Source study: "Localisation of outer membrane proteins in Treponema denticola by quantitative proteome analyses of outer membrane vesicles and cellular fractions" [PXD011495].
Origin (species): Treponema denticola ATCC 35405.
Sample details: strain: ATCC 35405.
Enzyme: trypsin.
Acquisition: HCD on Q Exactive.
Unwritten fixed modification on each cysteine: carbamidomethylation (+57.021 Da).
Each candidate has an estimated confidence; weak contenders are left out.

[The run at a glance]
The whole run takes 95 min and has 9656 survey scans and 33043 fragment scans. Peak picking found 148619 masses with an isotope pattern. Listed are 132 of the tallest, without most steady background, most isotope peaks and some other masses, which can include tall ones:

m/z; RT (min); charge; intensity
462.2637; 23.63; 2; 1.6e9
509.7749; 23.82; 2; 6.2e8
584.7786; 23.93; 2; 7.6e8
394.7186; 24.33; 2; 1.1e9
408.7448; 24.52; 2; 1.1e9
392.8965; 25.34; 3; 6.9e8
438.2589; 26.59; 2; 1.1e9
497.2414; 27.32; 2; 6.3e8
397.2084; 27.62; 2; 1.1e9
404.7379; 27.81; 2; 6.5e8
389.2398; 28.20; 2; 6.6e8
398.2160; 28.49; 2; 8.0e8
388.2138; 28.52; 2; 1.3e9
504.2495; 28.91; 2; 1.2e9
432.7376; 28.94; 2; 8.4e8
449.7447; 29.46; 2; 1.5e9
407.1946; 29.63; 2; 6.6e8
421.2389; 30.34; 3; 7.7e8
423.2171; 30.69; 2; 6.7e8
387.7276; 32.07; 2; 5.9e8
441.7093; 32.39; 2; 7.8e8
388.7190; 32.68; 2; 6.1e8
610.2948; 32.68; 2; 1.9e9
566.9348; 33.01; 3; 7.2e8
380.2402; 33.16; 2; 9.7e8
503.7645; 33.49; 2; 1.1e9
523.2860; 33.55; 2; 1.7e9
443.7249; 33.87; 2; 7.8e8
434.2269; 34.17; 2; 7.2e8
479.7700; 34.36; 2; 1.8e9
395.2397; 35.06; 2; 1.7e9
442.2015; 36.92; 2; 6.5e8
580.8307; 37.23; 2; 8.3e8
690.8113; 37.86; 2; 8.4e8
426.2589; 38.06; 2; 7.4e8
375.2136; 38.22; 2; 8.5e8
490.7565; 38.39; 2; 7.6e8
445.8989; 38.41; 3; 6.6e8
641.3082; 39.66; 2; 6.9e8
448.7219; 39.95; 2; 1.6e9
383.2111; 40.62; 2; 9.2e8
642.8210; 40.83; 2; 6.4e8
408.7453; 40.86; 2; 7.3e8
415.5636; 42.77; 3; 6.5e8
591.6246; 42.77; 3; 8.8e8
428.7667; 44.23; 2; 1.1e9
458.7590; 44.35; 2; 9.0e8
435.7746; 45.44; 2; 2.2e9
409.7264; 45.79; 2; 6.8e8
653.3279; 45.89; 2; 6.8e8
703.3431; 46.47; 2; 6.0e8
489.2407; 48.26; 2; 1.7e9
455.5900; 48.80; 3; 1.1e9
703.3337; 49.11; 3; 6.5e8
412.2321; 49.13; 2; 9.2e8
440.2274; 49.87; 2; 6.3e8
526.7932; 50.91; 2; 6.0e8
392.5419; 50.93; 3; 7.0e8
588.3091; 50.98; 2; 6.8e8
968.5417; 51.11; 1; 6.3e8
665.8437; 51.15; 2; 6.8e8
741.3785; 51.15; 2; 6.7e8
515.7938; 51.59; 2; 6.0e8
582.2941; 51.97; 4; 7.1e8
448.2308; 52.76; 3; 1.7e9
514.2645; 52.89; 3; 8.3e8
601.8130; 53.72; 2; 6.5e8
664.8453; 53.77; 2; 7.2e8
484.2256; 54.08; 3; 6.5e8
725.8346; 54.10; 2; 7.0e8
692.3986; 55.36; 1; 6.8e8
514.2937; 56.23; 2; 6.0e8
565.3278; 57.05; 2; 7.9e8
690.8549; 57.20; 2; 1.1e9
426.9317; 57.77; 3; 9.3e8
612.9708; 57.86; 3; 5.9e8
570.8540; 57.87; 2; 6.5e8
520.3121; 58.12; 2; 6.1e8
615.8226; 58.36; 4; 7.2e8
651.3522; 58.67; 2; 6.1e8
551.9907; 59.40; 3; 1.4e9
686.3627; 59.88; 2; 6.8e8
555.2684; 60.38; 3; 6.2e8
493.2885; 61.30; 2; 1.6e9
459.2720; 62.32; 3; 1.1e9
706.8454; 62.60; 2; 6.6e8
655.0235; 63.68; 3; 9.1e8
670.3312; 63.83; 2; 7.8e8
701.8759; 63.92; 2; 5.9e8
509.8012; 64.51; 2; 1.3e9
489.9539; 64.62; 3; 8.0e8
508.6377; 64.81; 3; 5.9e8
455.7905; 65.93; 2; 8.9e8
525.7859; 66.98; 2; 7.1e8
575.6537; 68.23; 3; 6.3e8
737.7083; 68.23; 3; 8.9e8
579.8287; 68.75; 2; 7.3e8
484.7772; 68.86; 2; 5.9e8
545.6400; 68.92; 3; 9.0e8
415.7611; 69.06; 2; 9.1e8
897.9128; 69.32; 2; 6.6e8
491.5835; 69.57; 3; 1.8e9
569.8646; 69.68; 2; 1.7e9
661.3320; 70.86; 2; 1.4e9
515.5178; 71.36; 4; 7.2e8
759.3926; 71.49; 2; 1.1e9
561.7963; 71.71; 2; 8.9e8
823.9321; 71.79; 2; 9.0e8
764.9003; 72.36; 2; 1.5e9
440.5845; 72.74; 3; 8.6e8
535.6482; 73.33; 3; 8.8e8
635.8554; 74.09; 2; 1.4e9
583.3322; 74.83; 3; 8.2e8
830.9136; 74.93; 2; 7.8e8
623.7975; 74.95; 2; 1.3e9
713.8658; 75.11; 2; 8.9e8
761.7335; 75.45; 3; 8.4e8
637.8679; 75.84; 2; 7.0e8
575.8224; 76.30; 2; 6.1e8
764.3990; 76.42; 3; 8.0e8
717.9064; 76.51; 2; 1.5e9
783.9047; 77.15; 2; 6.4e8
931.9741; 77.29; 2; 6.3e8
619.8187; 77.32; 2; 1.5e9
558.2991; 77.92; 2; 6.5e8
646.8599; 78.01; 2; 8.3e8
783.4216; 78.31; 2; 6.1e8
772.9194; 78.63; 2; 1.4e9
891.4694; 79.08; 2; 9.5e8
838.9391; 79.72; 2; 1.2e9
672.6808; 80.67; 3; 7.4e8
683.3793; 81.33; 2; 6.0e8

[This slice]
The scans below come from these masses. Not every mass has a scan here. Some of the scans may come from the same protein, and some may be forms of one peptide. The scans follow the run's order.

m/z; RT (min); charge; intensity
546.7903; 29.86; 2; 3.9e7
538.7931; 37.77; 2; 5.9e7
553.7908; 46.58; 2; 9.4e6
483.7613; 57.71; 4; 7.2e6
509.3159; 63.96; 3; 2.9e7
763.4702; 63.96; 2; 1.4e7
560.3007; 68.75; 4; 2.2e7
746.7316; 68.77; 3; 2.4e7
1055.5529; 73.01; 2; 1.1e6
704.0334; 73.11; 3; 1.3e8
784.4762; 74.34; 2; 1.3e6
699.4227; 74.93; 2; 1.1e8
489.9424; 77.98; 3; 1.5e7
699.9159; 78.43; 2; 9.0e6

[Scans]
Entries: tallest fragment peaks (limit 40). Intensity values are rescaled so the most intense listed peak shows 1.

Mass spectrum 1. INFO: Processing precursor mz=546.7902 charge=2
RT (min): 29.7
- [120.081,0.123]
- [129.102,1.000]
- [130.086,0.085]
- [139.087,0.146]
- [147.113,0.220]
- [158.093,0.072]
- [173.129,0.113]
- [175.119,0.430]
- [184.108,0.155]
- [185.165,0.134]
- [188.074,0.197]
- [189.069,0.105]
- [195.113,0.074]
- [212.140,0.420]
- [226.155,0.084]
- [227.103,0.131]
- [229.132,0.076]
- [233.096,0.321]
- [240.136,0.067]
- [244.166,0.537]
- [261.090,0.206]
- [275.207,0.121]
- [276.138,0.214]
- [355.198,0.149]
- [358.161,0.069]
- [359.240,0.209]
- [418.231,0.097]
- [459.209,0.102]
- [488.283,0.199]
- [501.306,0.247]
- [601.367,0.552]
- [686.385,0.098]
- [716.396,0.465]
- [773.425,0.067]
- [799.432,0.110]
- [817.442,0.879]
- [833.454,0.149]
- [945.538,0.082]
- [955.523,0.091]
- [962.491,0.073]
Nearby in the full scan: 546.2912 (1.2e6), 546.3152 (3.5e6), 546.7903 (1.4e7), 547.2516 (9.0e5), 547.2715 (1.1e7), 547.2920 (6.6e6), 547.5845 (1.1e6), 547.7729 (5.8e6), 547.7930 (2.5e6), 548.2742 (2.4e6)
Top candidate: M[+15.9949]KTDIEIAR [0.99]
From: Formate--tetrahydrofolate ligase (fhs, Q73RR6)
Fragment matches: y1 = 175.12, y3 = 359.24, y4 = 488.28, y5 = 601.37, y6 = 716.40, y7 = 817.44, y8 = 945.54, b2 = 276.14, y1-17 = 158.09, y2-17 = 229.13, y7-18 = 799.43, b2-64 = 212.14, internal-DIE = 358.16, internal-TDIE = 459.21
Another precursor seems to contribute: MEFANPEKK [z=2] - y1 = 147.11, b2 = 261.09, y2 = 275.21, y4 = 501.31, y6 = 686.39, y7 = 833.45, y8 = 962.49

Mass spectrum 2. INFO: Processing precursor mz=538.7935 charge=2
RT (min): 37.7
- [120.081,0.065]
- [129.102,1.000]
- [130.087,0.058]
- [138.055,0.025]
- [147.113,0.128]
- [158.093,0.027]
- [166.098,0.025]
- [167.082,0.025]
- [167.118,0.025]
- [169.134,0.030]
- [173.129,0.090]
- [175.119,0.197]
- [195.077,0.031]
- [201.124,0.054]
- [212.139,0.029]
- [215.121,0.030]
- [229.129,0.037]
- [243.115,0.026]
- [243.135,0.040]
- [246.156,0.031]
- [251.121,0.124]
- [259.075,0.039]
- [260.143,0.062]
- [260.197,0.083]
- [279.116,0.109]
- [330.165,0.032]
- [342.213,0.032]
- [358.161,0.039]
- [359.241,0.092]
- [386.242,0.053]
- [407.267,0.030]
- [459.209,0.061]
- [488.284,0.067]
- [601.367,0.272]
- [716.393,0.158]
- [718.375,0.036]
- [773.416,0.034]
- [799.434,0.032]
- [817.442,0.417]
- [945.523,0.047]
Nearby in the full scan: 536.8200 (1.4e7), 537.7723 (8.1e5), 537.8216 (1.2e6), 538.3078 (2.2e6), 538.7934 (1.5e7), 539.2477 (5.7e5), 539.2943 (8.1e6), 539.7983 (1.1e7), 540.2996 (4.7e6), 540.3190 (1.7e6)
Against scan 1, the neutral mass is about 15.99 Da lighter. The peaks in common include that scan's y1, y3, y4, y5, y6 and y7. Moved by the same mass: that scan's b2 to 260.14.
Top candidate: MKTDIEIAR [0.99]
From: Formate--tetrahydrofolate ligase (fhs, Q73RR6)
Fragment matches: y1 = 175.12, y2 = 246.16, y3 = 359.24, y4 = 488.28, y5 = 601.37, y6 = 716.39, y7 = 817.44, b2 = 260.14, y1-17 = 158.09, y2-17 = 229.13, y3-17 = 342.21, y7-18 = 799.43, b2-17 = 243.12, internal-TDI = 330.17, internal-DIE = 358.16, internal-TDIE = 459.21

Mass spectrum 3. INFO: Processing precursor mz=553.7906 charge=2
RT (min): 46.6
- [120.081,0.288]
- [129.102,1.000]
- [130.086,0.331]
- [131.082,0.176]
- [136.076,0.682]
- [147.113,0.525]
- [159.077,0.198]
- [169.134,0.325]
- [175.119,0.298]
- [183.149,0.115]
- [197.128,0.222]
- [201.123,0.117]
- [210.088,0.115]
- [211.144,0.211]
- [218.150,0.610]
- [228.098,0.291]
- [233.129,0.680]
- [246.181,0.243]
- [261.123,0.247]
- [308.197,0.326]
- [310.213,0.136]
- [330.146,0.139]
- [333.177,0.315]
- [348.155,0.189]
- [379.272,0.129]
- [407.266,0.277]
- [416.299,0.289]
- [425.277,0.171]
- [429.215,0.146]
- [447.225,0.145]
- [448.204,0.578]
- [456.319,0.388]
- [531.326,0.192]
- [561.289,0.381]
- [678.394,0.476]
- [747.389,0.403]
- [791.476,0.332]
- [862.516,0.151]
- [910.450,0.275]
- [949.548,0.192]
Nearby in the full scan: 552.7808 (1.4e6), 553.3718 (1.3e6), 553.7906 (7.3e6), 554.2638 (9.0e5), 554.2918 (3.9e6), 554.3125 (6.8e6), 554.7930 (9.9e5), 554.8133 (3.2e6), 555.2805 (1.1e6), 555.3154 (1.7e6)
Top candidate: VPYSVIDDAK [0.99]
From: Formate--tetrahydrofolate ligase (fhs, Q73RR6)
Fragment matches: y1 = 147.11, y2 = 218.15, y3 = 333.18, y4 = 448.20, y5 = 561.29, y7 = 747.39, y8 = 910.45, b2 = 197.13, b4 = 447.23, y1-18 = 129.10, y1-17 = 130.09, y2-17 = 201.12, b4-18 = 429.22, a2 = 169.13, internal-PY-28 = 233.13, internal-PY = 261.12, internal-PYS-18 = 330.15, internal-PYS = 348.16, immonium Y = 136.08

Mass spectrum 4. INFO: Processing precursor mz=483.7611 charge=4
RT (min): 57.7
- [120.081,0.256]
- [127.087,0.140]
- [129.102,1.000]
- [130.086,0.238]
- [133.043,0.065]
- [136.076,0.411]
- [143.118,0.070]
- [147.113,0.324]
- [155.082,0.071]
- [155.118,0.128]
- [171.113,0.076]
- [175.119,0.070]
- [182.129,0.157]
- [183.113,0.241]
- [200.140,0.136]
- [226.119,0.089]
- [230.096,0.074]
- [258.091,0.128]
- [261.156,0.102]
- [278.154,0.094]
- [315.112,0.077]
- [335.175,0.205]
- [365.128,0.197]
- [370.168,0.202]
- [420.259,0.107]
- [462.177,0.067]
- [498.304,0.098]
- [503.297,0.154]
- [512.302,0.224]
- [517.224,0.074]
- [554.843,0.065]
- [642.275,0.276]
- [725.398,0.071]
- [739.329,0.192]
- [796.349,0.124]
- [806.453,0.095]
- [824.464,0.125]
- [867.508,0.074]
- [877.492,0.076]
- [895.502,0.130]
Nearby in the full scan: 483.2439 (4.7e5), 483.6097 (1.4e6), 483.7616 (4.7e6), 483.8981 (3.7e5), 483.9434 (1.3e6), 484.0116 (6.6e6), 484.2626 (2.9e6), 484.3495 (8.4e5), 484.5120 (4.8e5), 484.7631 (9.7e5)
Top candidate: KAVAALREPSLGPCFGMK [0.99]
From: Formate--tetrahydrofolate ligase (fhs, Q73RR6)
Fragment matches: y1 = 147.11, y2 = 278.15, y3 = 335.18, y5 = 642.28, y6 = 739.33, y6^2+ = 370.17, y7 = 796.35, b2 = 200.14, b8^2+ = 420.26, b10^2+ = 512.30, y1-18 = 129.10, y1-17 = 130.09, b2-18 = 182.13, b2-17 = 183.11, b10-18^2+ = 503.30, internal-GP-28 = 127.09, internal-AV-28 = 143.12, internal-GP = 155.08, internal-AV = 171.11, internal-PC-28 = 230.10, internal-PC = 258.09, internal-GPC = 315.11, internal-CFG = 365.13, internal-GPCF = 462.18, immonium F = 120.08, immonium C(cam) = 133.04

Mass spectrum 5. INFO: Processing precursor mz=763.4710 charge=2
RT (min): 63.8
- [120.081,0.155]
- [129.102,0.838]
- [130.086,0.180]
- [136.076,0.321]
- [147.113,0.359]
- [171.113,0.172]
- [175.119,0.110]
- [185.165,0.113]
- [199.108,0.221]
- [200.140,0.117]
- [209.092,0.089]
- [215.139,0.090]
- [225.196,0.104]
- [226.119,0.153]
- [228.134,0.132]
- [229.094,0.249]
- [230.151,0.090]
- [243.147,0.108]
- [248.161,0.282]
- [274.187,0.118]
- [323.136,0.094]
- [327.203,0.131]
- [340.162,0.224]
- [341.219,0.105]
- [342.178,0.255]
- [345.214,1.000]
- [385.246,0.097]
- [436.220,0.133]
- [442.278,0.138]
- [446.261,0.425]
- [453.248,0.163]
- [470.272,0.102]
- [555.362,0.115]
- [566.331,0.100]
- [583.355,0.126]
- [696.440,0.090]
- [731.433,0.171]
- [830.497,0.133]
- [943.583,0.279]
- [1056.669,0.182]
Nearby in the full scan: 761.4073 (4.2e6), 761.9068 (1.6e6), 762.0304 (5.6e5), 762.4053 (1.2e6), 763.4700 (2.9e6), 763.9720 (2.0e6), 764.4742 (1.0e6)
Top candidate: KNNLILVTAITPTK [0.99]
From: Formate--tetrahydrofolate ligase (fhs, Q73RR6)
Fragment matches: y1 = 147.11, y2 = 248.16, y3 = 345.21, y4 = 446.26, y7 = 731.43, y8 = 830.50, y9 = 943.58, y10 = 1056.67, b2 = 243.15, b4 = 470.27, b5 = 583.36, b6 = 696.44, y1-18 = 129.10, y1-17 = 130.09, y2-18 = 230.15, y3-18 = 327.20, b2-17 = 226.12, b3-17 = 340.16, b4-17 = 453.25, b5-17 = 566.33, a4 = 442.28, a5 = 555.36, internal-TP-28 = 171.11, internal-TP = 199.11, internal-NL-28 = 200.14, internal-IT = 215.14, internal-NL = 228.13, internal-NN = 229.09, internal-NLI = 341.22, internal-NNL = 342.18, internal-LVTA = 385.25

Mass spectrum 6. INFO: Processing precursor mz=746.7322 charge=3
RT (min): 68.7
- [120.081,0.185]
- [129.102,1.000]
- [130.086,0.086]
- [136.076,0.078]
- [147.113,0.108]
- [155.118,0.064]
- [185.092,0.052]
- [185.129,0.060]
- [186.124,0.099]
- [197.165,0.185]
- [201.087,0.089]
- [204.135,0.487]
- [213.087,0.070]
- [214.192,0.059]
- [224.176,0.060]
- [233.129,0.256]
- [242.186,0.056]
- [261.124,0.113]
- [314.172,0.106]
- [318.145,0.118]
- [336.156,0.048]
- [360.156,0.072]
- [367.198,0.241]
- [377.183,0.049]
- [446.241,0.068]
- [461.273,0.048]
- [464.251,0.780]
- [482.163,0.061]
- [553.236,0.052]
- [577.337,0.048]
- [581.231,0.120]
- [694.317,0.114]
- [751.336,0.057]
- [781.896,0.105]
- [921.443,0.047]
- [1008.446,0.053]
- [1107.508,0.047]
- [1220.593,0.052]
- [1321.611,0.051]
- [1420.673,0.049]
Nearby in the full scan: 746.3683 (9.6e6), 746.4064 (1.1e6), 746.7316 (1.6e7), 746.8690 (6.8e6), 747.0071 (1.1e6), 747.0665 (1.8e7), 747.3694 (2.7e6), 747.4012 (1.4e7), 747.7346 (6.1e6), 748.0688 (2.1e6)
Top candidate: KIAEIADGLGIHDDNVIPYGK [0.90]
From: Formate--tetrahydrofolate ligase (fhs, Q73RR6)
Fragment matches: y1 = 147.11, y2 = 204.14, y3 = 367.20, y4 = 464.25, y5 = 577.34, b2 = 242.19, b15^2+ = 781.90, y1-18 = 129.10, y1-17 = 130.09, y2-18 = 186.12, y4-18 = 446.24, b2-18 = 224.18, a2 = 214.19, internal-IAE = 314.17, internal-PYG = 318.15, internal-HDDN = 482.16, immonium Y = 136.08

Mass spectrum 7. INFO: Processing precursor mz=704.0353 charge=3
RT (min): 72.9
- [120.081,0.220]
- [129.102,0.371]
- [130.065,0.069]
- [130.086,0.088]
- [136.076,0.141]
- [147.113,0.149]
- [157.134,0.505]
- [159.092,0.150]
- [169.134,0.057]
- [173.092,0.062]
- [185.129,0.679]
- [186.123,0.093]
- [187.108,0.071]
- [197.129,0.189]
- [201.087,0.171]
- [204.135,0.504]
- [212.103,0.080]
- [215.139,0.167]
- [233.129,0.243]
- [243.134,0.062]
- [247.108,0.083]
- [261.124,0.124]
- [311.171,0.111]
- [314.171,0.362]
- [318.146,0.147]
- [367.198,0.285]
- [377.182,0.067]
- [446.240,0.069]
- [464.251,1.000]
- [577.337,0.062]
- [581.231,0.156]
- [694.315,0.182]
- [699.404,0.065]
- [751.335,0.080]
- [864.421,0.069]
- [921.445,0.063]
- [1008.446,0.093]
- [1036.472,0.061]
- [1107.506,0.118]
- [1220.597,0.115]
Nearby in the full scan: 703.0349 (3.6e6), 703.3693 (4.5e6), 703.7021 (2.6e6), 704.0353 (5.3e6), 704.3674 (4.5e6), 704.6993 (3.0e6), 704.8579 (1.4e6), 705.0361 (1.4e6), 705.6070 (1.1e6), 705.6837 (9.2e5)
Compared with scan 6, this peptide measures about 128.09 Da lighter. The peaks in common include that scan's y1, y2, y3, y4 and y5.
Top candidate: IAEIADGLGIHDDNVIPYGK [0.90]
From: Formate--tetrahydrofolate ligase (fhs, Q73RR6)
Fragment matches: y1 = 147.11, y2 = 204.14, y3 = 367.20, y4 = 464.25, y5 = 577.34, b2 = 185.13, b3 = 314.17, y1-18 = 129.10, y1-17 = 130.09, y2-18 = 186.12, y2-17 = 187.11, y4-18 = 446.24, a2 = 157.13, internal-AE-28 = 173.09, internal-AE = 201.09, internal-EI-28 = 215.14, internal-PY-28 = 233.13, internal-EI = 243.13, internal-PY = 261.12, internal-PYG = 318.15, immonium Y = 136.08

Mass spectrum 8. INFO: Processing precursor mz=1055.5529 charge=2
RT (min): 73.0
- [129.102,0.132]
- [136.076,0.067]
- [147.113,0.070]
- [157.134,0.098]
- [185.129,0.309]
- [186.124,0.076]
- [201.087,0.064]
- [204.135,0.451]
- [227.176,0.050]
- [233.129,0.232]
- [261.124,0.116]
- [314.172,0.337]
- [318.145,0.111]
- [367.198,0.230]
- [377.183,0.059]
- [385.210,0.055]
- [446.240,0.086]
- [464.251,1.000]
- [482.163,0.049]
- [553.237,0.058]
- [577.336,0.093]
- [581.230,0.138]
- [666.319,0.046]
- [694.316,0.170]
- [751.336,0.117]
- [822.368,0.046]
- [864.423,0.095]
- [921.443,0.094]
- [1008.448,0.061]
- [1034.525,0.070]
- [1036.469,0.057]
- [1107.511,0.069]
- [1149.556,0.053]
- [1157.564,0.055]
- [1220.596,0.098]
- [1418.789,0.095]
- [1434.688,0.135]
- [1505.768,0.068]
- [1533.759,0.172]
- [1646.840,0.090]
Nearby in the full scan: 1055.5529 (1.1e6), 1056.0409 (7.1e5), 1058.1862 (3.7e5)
Same neutral mass as scan 7, at another charge and at about the same time. The peaks in common include that scan's b2, b3, y1, y2, y3, y4 and y5.
Top candidate: IAEIADGLGIHDDNVIPYGK [0.90]
From: Formate--tetrahydrofolate ligase (fhs, Q73RR6)
Fragment matches: y1 = 147.11, y2 = 204.14, y3 = 367.20, y4 = 464.25, y5 = 577.34, y10 = 1157.56, b2 = 185.13, b3 = 314.17, b14 = 1434.69, b15 = 1533.76, b16 = 1646.84, y1-18 = 129.10, y2-18 = 186.12, y4-18 = 446.24, a2 = 157.13, a15 = 1505.77, internal-AE = 201.09, internal-PY-28 = 233.13, internal-PY = 261.12, internal-PYG = 318.15, internal-AEIA = 385.21, internal-HDDN = 482.16, immonium Y = 136.08

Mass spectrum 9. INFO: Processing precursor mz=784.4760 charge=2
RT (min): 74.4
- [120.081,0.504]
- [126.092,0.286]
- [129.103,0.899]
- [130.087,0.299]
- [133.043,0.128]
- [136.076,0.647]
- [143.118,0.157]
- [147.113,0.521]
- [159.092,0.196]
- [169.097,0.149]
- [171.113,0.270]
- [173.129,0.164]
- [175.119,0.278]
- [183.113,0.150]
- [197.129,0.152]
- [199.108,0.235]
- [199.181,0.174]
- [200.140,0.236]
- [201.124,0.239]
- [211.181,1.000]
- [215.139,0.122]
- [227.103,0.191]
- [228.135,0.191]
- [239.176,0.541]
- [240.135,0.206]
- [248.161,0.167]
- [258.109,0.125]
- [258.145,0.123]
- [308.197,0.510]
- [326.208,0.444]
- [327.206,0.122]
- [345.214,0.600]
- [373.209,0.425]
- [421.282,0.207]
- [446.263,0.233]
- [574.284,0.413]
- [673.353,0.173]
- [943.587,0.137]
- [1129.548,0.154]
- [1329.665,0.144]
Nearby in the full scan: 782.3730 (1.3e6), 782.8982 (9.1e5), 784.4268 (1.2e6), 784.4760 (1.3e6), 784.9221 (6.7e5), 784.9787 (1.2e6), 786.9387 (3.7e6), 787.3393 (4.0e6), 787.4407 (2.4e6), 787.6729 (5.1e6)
Top candidate: unassigned

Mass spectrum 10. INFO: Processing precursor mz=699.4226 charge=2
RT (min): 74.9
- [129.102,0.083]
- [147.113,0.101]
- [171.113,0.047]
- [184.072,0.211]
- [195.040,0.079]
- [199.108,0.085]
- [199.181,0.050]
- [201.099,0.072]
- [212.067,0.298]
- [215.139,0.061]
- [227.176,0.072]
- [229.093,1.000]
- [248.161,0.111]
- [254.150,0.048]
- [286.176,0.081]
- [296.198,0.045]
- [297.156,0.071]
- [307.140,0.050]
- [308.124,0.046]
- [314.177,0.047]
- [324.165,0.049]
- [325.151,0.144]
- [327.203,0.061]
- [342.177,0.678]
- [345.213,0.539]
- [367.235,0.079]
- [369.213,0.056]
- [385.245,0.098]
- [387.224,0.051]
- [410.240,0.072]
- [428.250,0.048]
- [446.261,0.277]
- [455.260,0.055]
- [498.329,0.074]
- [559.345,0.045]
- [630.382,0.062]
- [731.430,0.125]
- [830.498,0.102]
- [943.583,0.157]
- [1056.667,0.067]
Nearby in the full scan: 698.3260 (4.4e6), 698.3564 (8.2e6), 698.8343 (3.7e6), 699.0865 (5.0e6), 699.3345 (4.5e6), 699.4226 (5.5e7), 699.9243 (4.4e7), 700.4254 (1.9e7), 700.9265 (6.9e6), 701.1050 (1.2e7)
Compared with scan 5, this peptide measures about 128.10 Da lighter. Recurring here: that scan's y1, y2, y3, y4, y7, y8, y9 and y10. Shifted by that mass: scan 5's b4 to 342.18 (b3 here), b5 to 455.26 (b4 here).
Top candidate: NNLILVTAITPTK [0.99]
From: Formate--tetrahydrofolate ligase (fhs, Q73RR6)
Fragment matches: y1 = 147.11, y2 = 248.16, y3 = 345.21, y4 = 446.26, y5 = 559.35, y6 = 630.38, y7 = 731.43, y8 = 830.50, y9 = 943.58, y10 = 1056.67, b2 = 229.09, b3 = 342.18, b4 = 455.26, y1-18 = 129.10, y3-18 = 327.20, y4-18 = 428.25, b2-17 = 212.07, b3-18 = 324.17, b3-17 = 325.15, a2 = 201.10, internal-TP-28 = 171.11, internal-TP = 199.11, internal-LI-28 = 199.18, internal-IT = 215.14, internal-LI = 227.18, internal-TAI = 286.18, internal-LVTA = 385.25, internal-TAIT = 387.22

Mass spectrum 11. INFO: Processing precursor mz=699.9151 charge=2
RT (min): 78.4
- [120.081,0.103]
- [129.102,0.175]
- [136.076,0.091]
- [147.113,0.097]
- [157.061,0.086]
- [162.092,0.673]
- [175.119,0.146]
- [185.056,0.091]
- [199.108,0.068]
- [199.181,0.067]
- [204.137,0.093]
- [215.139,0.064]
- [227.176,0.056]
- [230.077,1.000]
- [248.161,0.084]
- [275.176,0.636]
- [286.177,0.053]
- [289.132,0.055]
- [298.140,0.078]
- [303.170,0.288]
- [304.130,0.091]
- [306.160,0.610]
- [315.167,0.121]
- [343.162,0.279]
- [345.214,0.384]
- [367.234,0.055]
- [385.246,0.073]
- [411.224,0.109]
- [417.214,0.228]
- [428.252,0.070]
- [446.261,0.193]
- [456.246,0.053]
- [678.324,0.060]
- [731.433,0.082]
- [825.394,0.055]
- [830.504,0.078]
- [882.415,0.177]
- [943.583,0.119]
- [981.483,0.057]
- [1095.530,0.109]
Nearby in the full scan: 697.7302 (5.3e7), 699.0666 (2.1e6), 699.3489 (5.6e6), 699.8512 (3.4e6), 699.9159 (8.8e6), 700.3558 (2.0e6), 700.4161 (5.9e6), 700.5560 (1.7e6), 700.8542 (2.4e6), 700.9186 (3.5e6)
Against scan 10, the neutral mass is about 0.99 Da heavier. The peaks in common include scan 10's y1, y2, y3, y4, y7, y8 and y9. Moved by the same mass: that scan's b2 to 230.08, b3 to 343.16, b4 to 456.25.
Top candidate: NN[+0.9840]LILVTAITPTK [0.55]; or N[+0.9840]NLILVTAITPTK [0.40]
Too few site-determining ions to place the modification firmly.
From: Formate--tetrahydrofolate ligase (fhs, Q73RR6)
Fragment matches (top candidate): y1 = 147.11, y2 = 248.16, y3 = 345.21, y4 = 446.26, y7 = 731.43, y8 = 830.50, y9 = 943.58, b2 = 230.08, b3 = 343.16, b4 = 456.25, y1-18 = 129.10, y4-18 = 428.25, a3 = 315.17, internal-TAI = 286.18, internal-LVTA = 385.25

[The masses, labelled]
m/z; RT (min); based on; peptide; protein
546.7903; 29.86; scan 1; M[+15.9949]KTDIEIAR; fhs
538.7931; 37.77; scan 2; MKTDIEIAR; fhs
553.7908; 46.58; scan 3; VPYSVIDDAK; fhs
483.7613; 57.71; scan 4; KAVAALREPSLGPCFGMK; fhs
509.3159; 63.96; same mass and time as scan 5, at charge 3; KNNLILVTAITPTK; fhs
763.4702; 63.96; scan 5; KNNLILVTAITPTK; fhs
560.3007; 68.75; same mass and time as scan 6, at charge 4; KIAEIADGLGIHDDNVIPYGK; fhs
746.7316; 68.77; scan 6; KIAEIADGLGIHDDNVIPYGK; fhs
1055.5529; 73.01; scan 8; IAEIADGLGIHDDNVIPYGK; fhs
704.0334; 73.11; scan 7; IAEIADGLGIHDDNVIPYGK; fhs
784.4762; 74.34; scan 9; not assigned; -
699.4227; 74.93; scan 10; NNLILVTAITPTK; fhs
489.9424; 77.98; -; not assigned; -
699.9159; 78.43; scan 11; NN[+0.9840]LILVTAITPTK (site uncertain); fhs

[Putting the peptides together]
- Scans 1, 2, 3, 4, 5, 6, 7, 8, 10 and 11: 7 peptides of Formate--tetrahydrofolate ligase (fhs, Q73RR6). These scans cover residues 1-9, 15-35, 40-49, 52-65 and 87-104 of its 554 residues.